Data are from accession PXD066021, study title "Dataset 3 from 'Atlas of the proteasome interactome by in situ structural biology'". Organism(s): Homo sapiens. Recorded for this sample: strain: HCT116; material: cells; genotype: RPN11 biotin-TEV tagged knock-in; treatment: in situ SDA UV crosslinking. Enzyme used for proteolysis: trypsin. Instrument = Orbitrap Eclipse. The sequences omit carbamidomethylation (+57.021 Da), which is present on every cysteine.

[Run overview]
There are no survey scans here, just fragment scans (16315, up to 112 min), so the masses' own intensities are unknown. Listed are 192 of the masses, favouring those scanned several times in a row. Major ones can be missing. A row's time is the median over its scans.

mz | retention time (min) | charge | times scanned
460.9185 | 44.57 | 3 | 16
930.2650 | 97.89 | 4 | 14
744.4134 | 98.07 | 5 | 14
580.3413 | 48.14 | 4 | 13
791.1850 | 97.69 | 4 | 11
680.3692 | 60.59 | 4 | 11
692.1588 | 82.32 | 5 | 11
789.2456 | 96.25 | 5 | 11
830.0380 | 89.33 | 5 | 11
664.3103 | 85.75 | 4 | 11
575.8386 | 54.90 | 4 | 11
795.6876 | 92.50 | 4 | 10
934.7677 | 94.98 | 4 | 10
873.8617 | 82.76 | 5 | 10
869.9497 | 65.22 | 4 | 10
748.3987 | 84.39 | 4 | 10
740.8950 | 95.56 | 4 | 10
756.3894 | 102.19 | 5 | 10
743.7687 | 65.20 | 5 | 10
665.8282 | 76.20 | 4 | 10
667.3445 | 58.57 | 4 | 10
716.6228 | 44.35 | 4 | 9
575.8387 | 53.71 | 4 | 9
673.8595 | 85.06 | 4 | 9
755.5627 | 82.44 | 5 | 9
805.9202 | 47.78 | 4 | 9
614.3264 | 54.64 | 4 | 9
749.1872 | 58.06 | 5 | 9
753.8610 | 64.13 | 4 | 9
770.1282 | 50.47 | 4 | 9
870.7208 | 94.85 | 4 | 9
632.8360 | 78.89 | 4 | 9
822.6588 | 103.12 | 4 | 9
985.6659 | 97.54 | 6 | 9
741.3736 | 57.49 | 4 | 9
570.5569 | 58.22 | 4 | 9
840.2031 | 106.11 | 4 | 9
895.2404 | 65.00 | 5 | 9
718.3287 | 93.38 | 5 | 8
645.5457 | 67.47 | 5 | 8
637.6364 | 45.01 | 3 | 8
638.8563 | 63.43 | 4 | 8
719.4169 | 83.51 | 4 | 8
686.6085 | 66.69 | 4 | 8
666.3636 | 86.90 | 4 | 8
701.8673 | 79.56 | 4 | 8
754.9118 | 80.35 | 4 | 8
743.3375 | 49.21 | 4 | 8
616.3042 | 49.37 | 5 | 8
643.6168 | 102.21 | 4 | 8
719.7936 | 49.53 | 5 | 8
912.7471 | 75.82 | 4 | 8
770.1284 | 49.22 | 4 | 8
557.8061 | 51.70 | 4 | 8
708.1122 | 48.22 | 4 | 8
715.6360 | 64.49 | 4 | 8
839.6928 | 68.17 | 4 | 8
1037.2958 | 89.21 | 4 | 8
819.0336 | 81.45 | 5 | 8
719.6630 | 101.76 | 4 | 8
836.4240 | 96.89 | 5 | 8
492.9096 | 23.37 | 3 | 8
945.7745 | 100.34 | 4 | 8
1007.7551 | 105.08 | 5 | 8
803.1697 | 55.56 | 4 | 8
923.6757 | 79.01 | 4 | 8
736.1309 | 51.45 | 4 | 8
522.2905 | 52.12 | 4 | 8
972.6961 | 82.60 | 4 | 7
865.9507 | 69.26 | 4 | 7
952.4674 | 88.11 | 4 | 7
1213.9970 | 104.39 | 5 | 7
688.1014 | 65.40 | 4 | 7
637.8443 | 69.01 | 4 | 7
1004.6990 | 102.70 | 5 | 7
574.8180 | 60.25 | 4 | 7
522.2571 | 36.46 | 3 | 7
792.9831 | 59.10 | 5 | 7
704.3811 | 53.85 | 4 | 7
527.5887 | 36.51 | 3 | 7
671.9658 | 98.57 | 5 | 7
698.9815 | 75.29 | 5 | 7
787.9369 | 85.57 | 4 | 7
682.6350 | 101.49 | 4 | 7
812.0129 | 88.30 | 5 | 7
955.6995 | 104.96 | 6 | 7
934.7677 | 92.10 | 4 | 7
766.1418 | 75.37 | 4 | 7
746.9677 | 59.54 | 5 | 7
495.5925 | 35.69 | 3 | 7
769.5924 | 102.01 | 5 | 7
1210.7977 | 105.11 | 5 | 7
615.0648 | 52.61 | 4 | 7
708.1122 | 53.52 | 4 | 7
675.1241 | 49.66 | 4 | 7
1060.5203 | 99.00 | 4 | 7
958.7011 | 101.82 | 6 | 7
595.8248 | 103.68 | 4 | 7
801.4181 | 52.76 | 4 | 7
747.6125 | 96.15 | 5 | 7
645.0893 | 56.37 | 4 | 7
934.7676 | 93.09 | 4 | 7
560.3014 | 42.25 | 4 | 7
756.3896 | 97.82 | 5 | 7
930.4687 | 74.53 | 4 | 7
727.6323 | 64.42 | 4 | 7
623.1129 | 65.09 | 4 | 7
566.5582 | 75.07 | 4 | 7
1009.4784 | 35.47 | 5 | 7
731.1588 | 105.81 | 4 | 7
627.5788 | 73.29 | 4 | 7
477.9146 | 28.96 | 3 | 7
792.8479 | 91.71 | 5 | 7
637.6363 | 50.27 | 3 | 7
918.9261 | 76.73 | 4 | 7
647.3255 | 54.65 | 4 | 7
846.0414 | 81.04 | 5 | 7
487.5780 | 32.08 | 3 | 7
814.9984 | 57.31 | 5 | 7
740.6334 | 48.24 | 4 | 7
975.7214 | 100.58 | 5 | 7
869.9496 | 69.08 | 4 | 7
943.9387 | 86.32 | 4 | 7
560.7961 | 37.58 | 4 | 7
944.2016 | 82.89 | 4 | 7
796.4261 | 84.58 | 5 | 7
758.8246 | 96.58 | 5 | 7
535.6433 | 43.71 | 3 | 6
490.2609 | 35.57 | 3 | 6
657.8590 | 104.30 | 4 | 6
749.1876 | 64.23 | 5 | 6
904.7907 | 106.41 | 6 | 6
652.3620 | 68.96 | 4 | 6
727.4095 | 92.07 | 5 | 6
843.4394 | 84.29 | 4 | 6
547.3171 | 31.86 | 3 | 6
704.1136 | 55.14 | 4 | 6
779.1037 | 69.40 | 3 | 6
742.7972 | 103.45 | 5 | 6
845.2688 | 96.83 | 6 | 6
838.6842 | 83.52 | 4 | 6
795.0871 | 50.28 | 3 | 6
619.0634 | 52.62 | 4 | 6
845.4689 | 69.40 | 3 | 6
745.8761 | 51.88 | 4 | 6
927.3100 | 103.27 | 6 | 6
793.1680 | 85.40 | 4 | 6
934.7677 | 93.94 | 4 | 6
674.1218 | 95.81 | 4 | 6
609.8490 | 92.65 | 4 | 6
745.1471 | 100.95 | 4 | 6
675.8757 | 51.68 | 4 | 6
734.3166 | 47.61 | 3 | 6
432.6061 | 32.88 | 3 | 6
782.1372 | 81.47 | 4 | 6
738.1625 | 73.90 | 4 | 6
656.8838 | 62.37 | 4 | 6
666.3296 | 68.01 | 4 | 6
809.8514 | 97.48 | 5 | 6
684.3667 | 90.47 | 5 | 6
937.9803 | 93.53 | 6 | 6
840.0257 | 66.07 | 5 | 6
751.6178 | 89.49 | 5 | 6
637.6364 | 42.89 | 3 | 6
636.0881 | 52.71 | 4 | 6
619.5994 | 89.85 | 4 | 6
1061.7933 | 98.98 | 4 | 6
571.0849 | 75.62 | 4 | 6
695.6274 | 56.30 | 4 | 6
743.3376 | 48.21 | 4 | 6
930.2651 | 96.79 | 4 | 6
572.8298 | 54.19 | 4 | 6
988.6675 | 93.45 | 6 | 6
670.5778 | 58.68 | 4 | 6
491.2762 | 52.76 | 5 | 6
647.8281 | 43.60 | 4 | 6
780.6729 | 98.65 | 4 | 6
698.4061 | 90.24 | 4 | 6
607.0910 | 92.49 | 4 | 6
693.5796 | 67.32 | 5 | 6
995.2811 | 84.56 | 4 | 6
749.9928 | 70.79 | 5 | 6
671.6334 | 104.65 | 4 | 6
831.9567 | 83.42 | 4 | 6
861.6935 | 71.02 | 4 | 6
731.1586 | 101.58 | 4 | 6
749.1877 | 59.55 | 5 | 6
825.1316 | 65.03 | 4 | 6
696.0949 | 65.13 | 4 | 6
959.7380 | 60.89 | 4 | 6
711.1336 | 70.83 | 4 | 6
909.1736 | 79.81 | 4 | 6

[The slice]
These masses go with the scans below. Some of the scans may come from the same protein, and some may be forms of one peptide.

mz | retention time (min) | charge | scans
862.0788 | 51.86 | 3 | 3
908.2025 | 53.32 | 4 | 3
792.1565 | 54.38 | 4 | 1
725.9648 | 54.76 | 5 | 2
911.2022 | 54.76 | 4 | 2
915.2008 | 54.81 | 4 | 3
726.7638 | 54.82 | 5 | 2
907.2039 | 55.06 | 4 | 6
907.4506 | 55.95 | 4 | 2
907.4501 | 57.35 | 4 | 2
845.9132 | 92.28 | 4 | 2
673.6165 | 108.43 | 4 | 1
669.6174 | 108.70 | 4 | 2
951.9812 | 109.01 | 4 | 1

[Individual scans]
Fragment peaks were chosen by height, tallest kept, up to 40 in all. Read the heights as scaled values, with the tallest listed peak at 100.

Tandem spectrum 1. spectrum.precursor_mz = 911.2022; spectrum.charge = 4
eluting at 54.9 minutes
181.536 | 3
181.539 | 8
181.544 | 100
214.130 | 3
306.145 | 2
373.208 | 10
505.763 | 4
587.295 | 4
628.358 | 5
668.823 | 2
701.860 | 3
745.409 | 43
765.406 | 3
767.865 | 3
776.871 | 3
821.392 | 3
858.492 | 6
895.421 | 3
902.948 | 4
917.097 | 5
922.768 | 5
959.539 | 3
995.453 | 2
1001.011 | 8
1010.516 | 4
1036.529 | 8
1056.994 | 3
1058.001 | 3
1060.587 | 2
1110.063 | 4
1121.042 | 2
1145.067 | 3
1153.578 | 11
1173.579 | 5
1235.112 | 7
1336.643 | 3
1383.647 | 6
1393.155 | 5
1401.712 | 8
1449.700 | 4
First choice: RGW[Oxidation]VLGPNNYYSFASQQQKPEDTTIPSTELAK
Reliability: unlikely
Other possibilities: none found
Peaks accounted for: 745.41 y7, 373.21 y7++, 858.49 y8, 959.54 y9, 1060.59 y10, 1401.71 y13, 765.41 y14++, 1001.01 y18++, 1036.53 y19++, 1110.06 y20++, 1153.58 y21++, 1235.11 y22++, 214.13 b2, 628.36 b5, 1010.52 b9, 505.76 b9++, 1173.58 b10, 587.30 b10++, 1336.64 b11, 668.82 b11++, 821.39 b14++, 1056.99 b18++, 1121.04 b19++, 1145.07 y21-NH3++, 776.87 b13-H2O++, 1383.65 b24-H2O++, 306.15 internal SFA

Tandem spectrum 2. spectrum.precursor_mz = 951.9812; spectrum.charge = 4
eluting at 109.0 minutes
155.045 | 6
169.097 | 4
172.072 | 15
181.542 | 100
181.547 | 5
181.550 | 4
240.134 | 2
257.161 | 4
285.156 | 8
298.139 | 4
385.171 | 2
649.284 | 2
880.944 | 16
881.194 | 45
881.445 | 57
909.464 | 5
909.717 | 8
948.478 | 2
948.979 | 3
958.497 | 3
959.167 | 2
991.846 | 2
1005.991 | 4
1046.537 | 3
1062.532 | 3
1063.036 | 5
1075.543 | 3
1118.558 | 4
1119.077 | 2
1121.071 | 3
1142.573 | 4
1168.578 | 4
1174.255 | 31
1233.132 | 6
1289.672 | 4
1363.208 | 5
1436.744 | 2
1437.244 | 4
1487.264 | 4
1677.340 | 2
First choice: GNIPAESYTFFIDILLDTIRDEIAGCIEKAYEK
Reliability: probable
Other possibilities: none found
Peaks accounted for: 948.48 y16++, 1005.99 y17++, 1062.53 y18++, 1119.08 y19++, 1233.13 y21++, 1289.67 y22++, 1363.21 y23++, 1436.74 y24++, 1487.26 y25++, 991.85 y25+++, 1174.26 y30+++, 880.94 y30++++, 172.07 b2, 285.16 b3, 155.05 b2-NH3, 257.16 a3, 298.14 internal PAE, 385.17 internal PAES, 649.28 internal PAESYT, 881.19 y30++++ iso1, 881.45 y30++++ iso2, 948.98 y16++ iso1, 1063.04 y18++ iso1, 1437.24 y24++ iso1

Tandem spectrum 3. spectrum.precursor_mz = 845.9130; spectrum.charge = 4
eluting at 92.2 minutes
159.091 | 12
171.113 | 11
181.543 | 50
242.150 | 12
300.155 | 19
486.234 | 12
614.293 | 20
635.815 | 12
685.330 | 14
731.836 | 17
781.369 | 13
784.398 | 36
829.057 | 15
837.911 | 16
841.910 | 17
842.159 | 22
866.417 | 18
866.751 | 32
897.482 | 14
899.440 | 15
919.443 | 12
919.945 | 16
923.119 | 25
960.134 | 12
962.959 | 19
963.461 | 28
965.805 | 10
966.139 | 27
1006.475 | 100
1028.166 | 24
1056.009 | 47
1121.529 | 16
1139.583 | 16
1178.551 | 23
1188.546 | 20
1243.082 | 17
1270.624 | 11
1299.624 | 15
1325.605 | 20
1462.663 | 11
First choice: LGEWQAVLQNMVSSYLVHHGYCATATAFAR
Reliability: confident
Other possibilities: none found
Peaks accounted for: 1188.55 y11, 1325.61 y12, 1462.66 y13, 731.84 y13++, 781.37 y14++, 837.91 y15++, 919.44 y16++, 962.96 y17++, 1006.48 y18++, 1056.01 y19++, 1121.53 y20++, 1178.55 y21++, 866.42 y23+++, 899.44 y24+++, 923.12 y25+++, 965.81 y26+++, 171.11 b2, 300.16 b3, 486.23 b4, 614.29 b5, 685.33 b6, 784.40 b7, 897.48 b8, 1139.58 b10, 1270.62 b11, 242.15 internal LQ, 159.09 imm W, 866.75 y23+++ iso1, 919.95 y16++ iso1, 963.46 y17++ iso1, 966.14 y26+++ iso1

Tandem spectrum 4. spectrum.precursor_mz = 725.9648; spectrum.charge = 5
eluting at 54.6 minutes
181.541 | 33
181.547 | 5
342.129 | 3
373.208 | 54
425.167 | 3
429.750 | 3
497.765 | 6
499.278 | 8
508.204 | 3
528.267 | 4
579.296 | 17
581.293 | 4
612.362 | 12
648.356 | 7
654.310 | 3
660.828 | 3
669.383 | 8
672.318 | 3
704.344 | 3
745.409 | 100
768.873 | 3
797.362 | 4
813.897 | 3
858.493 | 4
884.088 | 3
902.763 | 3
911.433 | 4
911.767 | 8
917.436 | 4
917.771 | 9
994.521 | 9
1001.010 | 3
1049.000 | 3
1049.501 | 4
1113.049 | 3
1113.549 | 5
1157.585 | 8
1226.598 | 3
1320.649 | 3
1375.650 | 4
First choice: RGWVLGPNNYYSFASQQQKPEDTTIPSTELAK
Reliability: probable
Other possibilities: none found
Peaks accounted for: 648.36 y6, 745.41 y7, 373.21 y7++, 858.49 y8, 429.75 y8++, 1001.01 y18++, 499.28 b4, 612.36 b5, 669.38 b6, 994.52 b9, 497.77 b9++, 1157.59 b10, 579.30 b10++, 1320.65 b11, 660.83 b11++, 704.34 b12++, 1049.00 b18++, 1113.05 b19++, 1226.60 y22-NH3++, 768.87 b13-H2O++, 1375.65 b24-H2O++, 342.13 internal PED, 528.27 internal PSTEL, 1049.50 b18++ iso1, 1113.55 b19++ iso1

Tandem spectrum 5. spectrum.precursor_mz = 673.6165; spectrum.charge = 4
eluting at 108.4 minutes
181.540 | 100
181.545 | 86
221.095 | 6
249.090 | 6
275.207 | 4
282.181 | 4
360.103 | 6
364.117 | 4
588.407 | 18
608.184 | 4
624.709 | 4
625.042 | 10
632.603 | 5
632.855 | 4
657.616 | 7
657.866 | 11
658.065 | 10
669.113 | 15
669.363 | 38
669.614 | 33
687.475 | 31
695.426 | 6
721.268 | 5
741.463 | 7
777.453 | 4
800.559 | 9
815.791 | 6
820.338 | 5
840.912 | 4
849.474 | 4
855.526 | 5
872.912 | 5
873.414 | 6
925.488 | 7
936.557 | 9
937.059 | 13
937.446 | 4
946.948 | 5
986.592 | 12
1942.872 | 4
First choice: M[Oxidation]TDDELVYNIHLAVNFLVSLLKK
Reliability: confident
Other possibilities: none found
Peaks accounted for: 275.21 y2, 588.41 y5, 687.48 y6, 800.56 y7, 741.46 y13++, 936.56 y16++, 624.71 y16+++, 695.43 y18+++, 249.09 b2, 364.12 b3, 608.18 b5, 721.27 b6, 820.34 b7, 872.91 b15++, 937.45 b16-H2O++, 221.10 a2, 657.62 prec-CH4SO++++, 669.11 prec-H2O++++, 669.36 prec-NH3++++, 360.10 internal DDE, 657.87 prec-CH4SO++++ iso1, 669.61 prec-NH3++++ iso1, 873.41 b15++ iso1, 937.06 y16++ iso1

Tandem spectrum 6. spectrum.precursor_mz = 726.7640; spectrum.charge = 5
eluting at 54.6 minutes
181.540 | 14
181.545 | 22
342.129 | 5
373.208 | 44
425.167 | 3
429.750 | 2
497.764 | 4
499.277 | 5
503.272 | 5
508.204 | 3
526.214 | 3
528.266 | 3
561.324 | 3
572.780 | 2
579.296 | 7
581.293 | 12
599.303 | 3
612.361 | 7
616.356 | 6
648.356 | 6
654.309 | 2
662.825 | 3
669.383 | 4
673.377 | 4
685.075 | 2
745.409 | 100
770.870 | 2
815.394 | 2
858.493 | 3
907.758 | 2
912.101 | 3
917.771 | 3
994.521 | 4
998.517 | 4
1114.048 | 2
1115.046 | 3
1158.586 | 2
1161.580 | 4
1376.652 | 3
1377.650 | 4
First choice: RGW[Trp->Kynurenin]VLGPNNYYSFASQQQKPEDTTIPSTELAK
Reliability: unlikely
Other possibilities: none found
Peaks accounted for: 561.32 y5, 648.36 y6, 745.41 y7, 373.21 y7++, 858.49 y8, 429.75 y8++, 503.27 b4, 616.36 b5, 673.38 b6, 998.52 b9, 1161.58 b10, 581.29 b10++, 662.83 b11++, 815.39 b14++, 1115.05 b19++, 572.78 b10-NH3++, 654.31 b11-NH3++, 770.87 b13-H2O++, 1377.65 b24-H2O++, 342.13 internal PED, 528.27 internal PSTEL, 599.30 internal PSTELA

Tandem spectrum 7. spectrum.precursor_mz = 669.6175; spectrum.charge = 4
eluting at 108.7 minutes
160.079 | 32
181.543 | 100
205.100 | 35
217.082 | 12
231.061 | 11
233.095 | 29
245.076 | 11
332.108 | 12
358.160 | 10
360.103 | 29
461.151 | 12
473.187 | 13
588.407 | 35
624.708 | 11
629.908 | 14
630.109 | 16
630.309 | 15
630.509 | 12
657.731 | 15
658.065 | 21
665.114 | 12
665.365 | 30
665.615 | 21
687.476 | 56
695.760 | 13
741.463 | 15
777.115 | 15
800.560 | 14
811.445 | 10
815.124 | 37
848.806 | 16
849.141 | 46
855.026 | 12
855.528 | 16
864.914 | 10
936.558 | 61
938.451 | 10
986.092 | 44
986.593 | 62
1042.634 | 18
Relative to scan 5, the neutral mass is about 16.00 Da lighter. Shared peaks include scan 5's y5, y6, y7, y13++, y16++ and y16+++. Shifted by that mass, divided by the ion's charge: scan 5's b2 to 233.10, b15++ to 864.91.
First choice: MTDDELVYNIHLAVNFLVSLLKK
Reliability: confident
Other possibilities: none found
Peaks accounted for: 588.41 y5, 687.48 y6, 800.56 y7, 741.46 y13++, 855.03 y15++, 936.56 y16++, 624.71 y16+++, 986.09 y17++, 657.73 y17+++, 1042.63 y18++, 815.12 y21+++, 848.81 y22+++, 233.10 b2, 864.91 b15++, 938.45 b16++, 205.10 a2, 665.11 prec-H2O++++, 665.37 prec-NH3++++, 217.08 internal TD, 231.06 internal DD, 245.08 internal DE, 332.11 internal TDD, 358.16 internal DEL, 360.10 internal DDE, 461.15 internal TDDE, 473.19 internal DDEL, 658.07 y17+++ iso1, 665.62 prec-NH3++++ iso1, 849.14 y22+++ iso1, 855.53 y15++ iso1, 986.59 y17++ iso1

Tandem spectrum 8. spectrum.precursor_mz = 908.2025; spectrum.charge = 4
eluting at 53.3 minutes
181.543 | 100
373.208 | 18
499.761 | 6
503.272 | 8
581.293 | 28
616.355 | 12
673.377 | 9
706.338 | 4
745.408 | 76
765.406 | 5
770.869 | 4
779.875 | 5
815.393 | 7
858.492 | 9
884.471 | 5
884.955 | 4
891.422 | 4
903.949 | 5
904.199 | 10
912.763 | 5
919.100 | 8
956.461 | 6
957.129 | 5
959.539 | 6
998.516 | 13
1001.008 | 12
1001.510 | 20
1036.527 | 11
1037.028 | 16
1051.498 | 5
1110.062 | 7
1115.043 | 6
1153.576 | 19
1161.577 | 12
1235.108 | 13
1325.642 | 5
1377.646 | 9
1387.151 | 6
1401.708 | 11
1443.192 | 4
First choice: RGW[Trp->Kynurenin]VLGPNNYYSFASQQQKPEDTTIPSTELAK
Reliability: unlikely
Other possibilities: none found
Peaks accounted for: 745.41 y7, 373.21 y7++, 858.49 y8, 959.54 y9, 1401.71 y13, 765.41 y14++, 1001.01 y18++, 1036.53 y19++, 1110.06 y20++, 1153.58 y21++, 1235.11 y22++, 503.27 b4, 616.36 b5, 673.38 b6, 884.47 b8, 998.52 b9, 499.76 b9++, 1161.58 b10, 581.29 b10++, 706.34 b12++, 779.88 b13++, 815.39 b14++, 1115.04 b19++, 1443.19 b25++, 884.96 y16-NH3++, 770.87 b13-H2O++, 1377.65 b24-H2O++, 903.95 prec-NH3++++, 904.20 prec-NH3++++ iso1, 1001.51 y18++ iso1, 1037.03 y19++ iso1

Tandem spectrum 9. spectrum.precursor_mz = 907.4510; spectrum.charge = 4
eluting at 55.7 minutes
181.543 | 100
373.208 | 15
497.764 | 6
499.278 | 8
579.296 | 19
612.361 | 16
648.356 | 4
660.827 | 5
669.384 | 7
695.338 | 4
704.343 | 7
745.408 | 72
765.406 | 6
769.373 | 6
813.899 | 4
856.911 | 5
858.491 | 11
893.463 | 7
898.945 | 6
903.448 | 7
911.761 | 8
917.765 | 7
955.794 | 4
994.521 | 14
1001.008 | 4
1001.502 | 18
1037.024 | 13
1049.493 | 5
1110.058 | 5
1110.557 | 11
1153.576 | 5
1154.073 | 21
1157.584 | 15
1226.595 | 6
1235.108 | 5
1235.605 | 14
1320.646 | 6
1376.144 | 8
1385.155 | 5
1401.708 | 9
Against scan 4, this peptide measures about 0.99 Da heavier. Shared peaks include scan 4's b10++, b11, b11++, b12++, y6, y7, y7++ and y8. Moved by the same mass, divided by the ion's charge: that scan's b18++ to 1049.49, y18++ to 1001.50.
First choice: RGWVLGPNNYYSFASQ[Deamidated]QQKPEDTTIPSTELAK
Reliability: possible
Other possibilities: RGWVLGPNNYYSFASQQQ[Deamidated]KPEDTTIPSTELAK, unlikely; RGWVLGPNNYYSFASQQ[Deamidated]QKPEDTTIPSTELAK, unlikely
Fragments explained for the first candidate: 648.36 y6, 745.41 y7, 373.21 y7++, 858.49 y8, 1401.71 y13, 765.41 y14++, 893.46 y16++, 1001.50 y18++, 1037.02 y19++, 1110.56 y20++, 1154.07 y21++, 1235.61 y22++, 499.28 b4, 612.36 b5, 669.38 b6, 994.52 b9, 497.76 b9++, 1157.58 b10, 579.30 b10++, 1320.65 b11, 660.83 b11++, 704.34 b12++, 856.91 b15++, 1049.49 b18++, 1226.60 b21++, 1385.16 b24++, 695.34 b12-H2O++, 1376.14 b24-H2O++

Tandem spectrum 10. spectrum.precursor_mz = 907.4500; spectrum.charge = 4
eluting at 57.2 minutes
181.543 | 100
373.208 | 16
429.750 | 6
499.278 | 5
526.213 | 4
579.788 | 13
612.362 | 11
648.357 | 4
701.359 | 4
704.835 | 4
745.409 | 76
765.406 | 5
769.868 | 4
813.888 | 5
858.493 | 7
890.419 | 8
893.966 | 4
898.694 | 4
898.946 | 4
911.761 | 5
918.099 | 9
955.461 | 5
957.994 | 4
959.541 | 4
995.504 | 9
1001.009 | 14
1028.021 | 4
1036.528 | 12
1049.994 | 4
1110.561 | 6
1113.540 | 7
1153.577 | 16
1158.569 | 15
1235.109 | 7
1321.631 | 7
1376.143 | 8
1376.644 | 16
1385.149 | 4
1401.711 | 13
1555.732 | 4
Against scan 4, this peptide measures about 0.98 Da heavier. Shared peaks include that scan's b4, b5, y6, y7, y7++, y8, y8++ and y18++. Moved by the same mass, divided by the ion's charge: that scan's b9 to 995.50, b10 to 1158.57, b10++ to 579.79, b11 to 1321.63, b12++ to 704.84.
First choice: RGWVLGPN[Deamidated]NYYSFASQQQKPEDTTIPSTELAK
Reliability: possible
Other possibilities: RGWVLGPNN[Deamidated]YYSFASQQQKPEDTTIPSTELAK, unlikely
Fragments explained for the first candidate: 648.36 y6, 745.41 y7, 373.21 y7++, 858.49 y8, 429.75 y8++, 959.54 y9, 1401.71 y13, 701.36 y13++, 765.41 y14++, 1001.01 y18++, 1036.53 y19++, 1153.58 y21++, 1235.11 y22++, 499.28 b4, 612.36 b5, 995.50 b9, 1158.57 b10, 579.79 b10++, 1321.63 b11, 704.84 b12++, 1555.73 b13, 813.89 b14++, 1113.54 b19++, 1385.15 b24++, 1028.02 y19-NH3++, 1376.14 b24-H2O++, 1376.64 b24-NH3++

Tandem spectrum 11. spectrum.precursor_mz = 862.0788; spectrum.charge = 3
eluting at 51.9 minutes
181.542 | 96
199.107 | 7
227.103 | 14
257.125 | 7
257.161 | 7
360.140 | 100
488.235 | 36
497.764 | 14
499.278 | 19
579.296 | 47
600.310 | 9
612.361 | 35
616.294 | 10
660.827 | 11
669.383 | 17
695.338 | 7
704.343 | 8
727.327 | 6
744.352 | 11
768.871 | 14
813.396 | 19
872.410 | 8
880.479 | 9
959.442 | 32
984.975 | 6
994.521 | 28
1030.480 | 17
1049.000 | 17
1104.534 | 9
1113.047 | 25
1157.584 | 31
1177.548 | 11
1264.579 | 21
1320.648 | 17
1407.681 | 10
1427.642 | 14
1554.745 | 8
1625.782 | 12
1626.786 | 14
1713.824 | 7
Compared with scan 4, the neutral mass is about 1041.57 Da lighter. Recurring here: that scan's b9++, b10, b10++, b11, b11++, b12++, b18++ and b19++.
First choice: RGWVLGPNNYYSFASQQQKPED
Reliability: confident
Other possibilities: none found
Peaks accounted for: 360.14 y3, 488.24 y4, 616.29 y5, 744.35 y6, 872.41 y7, 959.44 y8, 1030.48 y9, 1177.55 y10, 1264.58 y11, 1427.64 y12, 499.28 b4, 612.36 b5, 669.38 b6, 880.48 b8, 994.52 b9, 497.76 b9++, 1157.58 b10, 579.30 b10++, 1320.65 b11, 660.83 b11++, 1407.68 b12, 704.34 b12++, 1554.75 b13, 1625.78 b14, 813.40 b14++, 984.98 b17++, 1049.00 b18++, 1113.05 b19++, 727.33 y6-NH3, 695.34 b12-H2O++, 768.87 b13-H2O++, 1104.53 b19-NH3++, 199.11 internal PE-CO, 227.10 internal PE, 257.13 internal QQ, 257.16 internal QK, 1626.79 b14 iso1

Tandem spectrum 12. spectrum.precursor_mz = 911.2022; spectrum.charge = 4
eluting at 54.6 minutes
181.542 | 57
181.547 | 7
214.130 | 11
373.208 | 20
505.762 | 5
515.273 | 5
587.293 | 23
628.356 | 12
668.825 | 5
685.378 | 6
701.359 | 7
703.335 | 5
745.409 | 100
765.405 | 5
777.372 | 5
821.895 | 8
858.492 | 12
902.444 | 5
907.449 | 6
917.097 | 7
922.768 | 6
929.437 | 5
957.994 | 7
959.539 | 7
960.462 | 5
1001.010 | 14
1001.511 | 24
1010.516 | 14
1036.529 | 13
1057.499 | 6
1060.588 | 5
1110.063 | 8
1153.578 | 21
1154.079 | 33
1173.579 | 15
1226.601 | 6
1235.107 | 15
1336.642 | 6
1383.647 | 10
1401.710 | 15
Against scan 4, this peptide measures about 15.99 Da heavier. The peaks in common include scan 4's y7, y7++, y8 and y18++. Moved by the same mass, divided by the ion's charge: scan 4's b4 to 515.27, b5 to 628.36, b6 to 685.38, b9 to 1010.52, b9++ to 505.76.
First choice: RGW[Oxidation]VLGPNNYYSFASQQQKPEDTTIPSTELAK
Reliability: likely
Other possibilities: none found
Peaks accounted for: 745.41 y7, 373.21 y7++, 858.49 y8, 959.54 y9, 1060.59 y10, 1401.71 y13, 701.36 y13++, 765.41 y14++, 1001.01 y18++, 1036.53 y19++, 1110.06 y20++, 1153.58 y21++, 1235.11 y22++, 214.13 b2, 515.27 b4, 628.36 b5, 685.38 b6, 1010.52 b9, 505.76 b9++, 1173.58 b10, 587.29 b10++, 1336.64 b11, 668.83 b11++, 1226.60 y22-NH3++, 703.34 b12-H2O++, 1383.65 b24-H2O++, 1001.51 y18++ iso1, 1154.08 y21++ iso1

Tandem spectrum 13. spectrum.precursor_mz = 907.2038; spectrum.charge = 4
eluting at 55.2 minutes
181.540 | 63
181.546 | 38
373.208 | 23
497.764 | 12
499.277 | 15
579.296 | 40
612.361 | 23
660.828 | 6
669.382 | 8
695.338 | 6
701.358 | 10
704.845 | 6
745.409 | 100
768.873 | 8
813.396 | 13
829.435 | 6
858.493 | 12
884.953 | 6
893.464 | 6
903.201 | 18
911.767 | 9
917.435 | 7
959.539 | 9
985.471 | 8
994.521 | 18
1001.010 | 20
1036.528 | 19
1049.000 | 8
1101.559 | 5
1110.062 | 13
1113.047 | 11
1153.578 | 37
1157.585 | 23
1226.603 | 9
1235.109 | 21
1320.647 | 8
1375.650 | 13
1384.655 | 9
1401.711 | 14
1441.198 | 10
Same neutral mass as scan 4, in a different charge state. Shared peaks include that scan's b11, b11++, b18++, b19++, y7, y7++, y8 and y18++.
First choice: RGWVLGPNNYYSFASQQQKPEDTTIPSTELAK
Reliability: confident
Other possibilities: none found
Peaks accounted for: 745.41 y7, 373.21 y7++, 858.49 y8, 959.54 y9, 1401.71 y13, 701.36 y13++, 829.44 y15++, 893.46 y16++, 1001.01 y18++, 1036.53 y19++, 1110.06 y20++, 1153.58 y21++, 1235.11 y22++, 499.28 b4, 612.36 b5, 669.38 b6, 994.52 b9, 497.76 b9++, 1157.59 b10, 579.30 b10++, 1320.65 b11, 660.83 b11++, 813.40 b14++, 1049.00 b18++, 1113.05 b19++, 1384.66 b24++, 1441.20 b25++, 884.95 y16-NH3++, 1101.56 y20-NH3++, 1226.60 y22-NH3++, 695.34 b12-H2O++, 768.87 b13-H2O++, 1375.65 b24-H2O++

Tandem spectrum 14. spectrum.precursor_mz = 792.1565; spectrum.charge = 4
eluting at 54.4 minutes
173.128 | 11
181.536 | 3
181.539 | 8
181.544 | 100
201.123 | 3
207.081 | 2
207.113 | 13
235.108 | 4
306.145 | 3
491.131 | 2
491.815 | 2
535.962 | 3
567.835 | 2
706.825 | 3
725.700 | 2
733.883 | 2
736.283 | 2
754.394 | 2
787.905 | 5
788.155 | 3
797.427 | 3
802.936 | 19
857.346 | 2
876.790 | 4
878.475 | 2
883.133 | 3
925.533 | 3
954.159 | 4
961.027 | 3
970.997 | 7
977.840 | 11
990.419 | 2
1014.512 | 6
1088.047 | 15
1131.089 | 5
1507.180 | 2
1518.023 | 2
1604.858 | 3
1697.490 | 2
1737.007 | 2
First choice: SFASQQQKPEDTTIPSTELAKQVIEYAR
Reliability: possible
Other possibilities: none found
Peaks accounted for: 878.48 y7, 1604.86 y14, 802.94 y14++, 1131.09 y20++, 754.39 y20+++, 954.16 y25+++, 977.84 y26+++, 235.11 b2, 306.15 b3, 876.79 b24+++, 207.11 a2, 787.91 prec-NH3++++, 788.16 prec-NH3++++ iso1

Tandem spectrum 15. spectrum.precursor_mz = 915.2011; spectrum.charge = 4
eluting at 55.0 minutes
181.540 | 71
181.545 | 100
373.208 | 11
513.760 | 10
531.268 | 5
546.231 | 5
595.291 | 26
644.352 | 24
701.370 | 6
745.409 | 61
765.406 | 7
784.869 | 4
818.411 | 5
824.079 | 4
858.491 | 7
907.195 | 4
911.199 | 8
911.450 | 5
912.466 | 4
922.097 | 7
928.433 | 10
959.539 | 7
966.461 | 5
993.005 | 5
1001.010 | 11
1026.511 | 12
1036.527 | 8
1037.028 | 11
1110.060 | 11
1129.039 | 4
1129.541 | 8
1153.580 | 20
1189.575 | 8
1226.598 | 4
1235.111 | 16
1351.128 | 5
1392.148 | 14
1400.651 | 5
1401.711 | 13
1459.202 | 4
First choice: RGW[Dioxidation]VLGPNNYYSFASQQQKPEDTTIPSTELAK
Reliability: unlikely
Other possibilities: none found
Peaks accounted for: 745.41 y7, 373.21 y7++, 858.49 y8, 959.54 y9, 1401.71 y13, 765.41 y14++, 1001.01 y18++, 1036.53 y19++, 1110.06 y20++, 1153.58 y21++, 1235.11 y22++, 531.27 b4, 644.35 b5, 701.37 b6, 912.47 b8, 1026.51 b9, 513.76 b9++, 1189.58 b10, 595.29 b10++, 1129.04 b19++, 1400.65 b24++, 1226.60 y22-NH3++, 784.87 b13-H2O++, 1392.15 b24-NH3++, 1037.03 y19++ iso1, 1129.54 b19++ iso1

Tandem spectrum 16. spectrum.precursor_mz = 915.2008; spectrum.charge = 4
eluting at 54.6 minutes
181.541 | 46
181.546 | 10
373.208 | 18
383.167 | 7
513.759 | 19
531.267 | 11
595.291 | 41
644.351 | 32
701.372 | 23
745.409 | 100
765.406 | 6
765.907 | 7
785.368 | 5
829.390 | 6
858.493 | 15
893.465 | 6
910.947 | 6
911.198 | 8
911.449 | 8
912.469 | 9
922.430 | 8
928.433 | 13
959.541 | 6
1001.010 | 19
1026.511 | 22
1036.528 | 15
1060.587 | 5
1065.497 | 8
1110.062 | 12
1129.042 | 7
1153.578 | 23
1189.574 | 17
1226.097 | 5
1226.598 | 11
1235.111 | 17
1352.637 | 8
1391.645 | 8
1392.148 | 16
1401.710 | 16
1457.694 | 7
Compared with scan 4, the neutral mass is about 31.99 Da heavier. Recurring here: scan 4's y7, y7++, y8 and y18++. Moved by the same mass, divided by the ion's charge: that scan's b4 to 531.27, b5 to 644.35, b6 to 701.37, b9 to 1026.51, b9++ to 513.76.
First choice: RGW[Dioxidation]VLGPNNYYSFASQQQKPEDTTIPSTELAK
Reliability: probable
Other possibilities: none found
Peaks accounted for: 745.41 y7, 373.21 y7++, 858.49 y8, 959.54 y9, 1060.59 y10, 1401.71 y13, 765.41 y14++, 893.47 y16++, 1001.01 y18++, 1036.53 y19++, 1110.06 y20++, 1153.58 y21++, 1235.11 y22++, 531.27 b4, 644.35 b5, 701.37 b6, 912.47 b8, 1026.51 b9, 513.76 b9++, 1189.57 b10, 595.29 b10++, 1352.64 b11, 829.39 b14++, 1129.04 b19++, 1226.10 y22-H2O++, 1226.60 y22-NH3++, 1391.65 b24-H2O++, 1392.15 b24-NH3++, 910.95 prec-NH3++++, 383.17 internal GPNN, 765.91 y14++ iso1, 911.20 prec-NH3++++ iso1, 911.45 prec-NH3++++ iso2

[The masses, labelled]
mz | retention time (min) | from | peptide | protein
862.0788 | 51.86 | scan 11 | RGWVLGPNNYYSFASQQQKPED | PSMD8
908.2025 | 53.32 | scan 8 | RGW[Trp->Kynurenin]VLGPNNYYSFASQQQKPEDTTIPSTELAK (only a guess) | PSMD8, if the peptide is right
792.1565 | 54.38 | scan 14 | SFASQQQKPEDTTIPSTELAKQVIEYAR (uncertain) | PSMD8, if the peptide is right
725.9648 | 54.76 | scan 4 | RGWVLGPNNYYSFASQQQKPEDTTIPSTELAK | PSMD8
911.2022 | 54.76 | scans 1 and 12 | RGW[Oxidation]VLGPNNYYSFASQQQKPEDTTIPSTELAK (uncertain) | PSMD8, if the peptide is right
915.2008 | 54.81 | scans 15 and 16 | RGW[Dioxidation]VLGPNNYYSFASQQQKPEDTTIPSTELAK | PSMD8
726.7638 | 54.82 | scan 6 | RGW[Trp->Kynurenin]VLGPNNYYSFASQQQKPEDTTIPSTELAK (only a guess) | PSMD8, if the peptide is right
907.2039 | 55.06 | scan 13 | RGWVLGPNNYYSFASQQQKPEDTTIPSTELAK | PSMD8
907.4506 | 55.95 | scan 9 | RGWVLGPNNYYSFASQ[Deamidated]QQKPEDTTIPSTELAK (site uncertain) | PSMD8
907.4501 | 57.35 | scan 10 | RGWVLGPN[Deamidated]NYYSFASQQQKPEDTTIPSTELAK (site uncertain) | PSMD8
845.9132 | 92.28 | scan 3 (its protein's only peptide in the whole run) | LGEWQAVLQNMVSSYLVHHGYCATATAFAR | RANBP10 (rests on one peptide)
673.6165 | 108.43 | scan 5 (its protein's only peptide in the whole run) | M[Oxidation]TDDELVYNIHLAVNFLVSLLKK | RPL10A (rests on one peptide)
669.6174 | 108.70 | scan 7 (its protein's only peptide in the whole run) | MTDDELVYNIHLAVNFLVSLLKK | RPL10A (rests on one peptide)
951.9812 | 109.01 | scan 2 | GNIPAESYTFFIDILLDTIRDEIAGCIEKAYEK | PSMD8

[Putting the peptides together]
- Scans 2, 4, 9, 10, 11, 13 and 16: 3 peptides of 26S proteasome non-ATPase regulatory subunit 8 (PSMD8, P48556). These scans cover residues 249-281 and 306-337 of its 350 residues. Scans 1, 6, 8, 12, 14 and 15 may belong here too.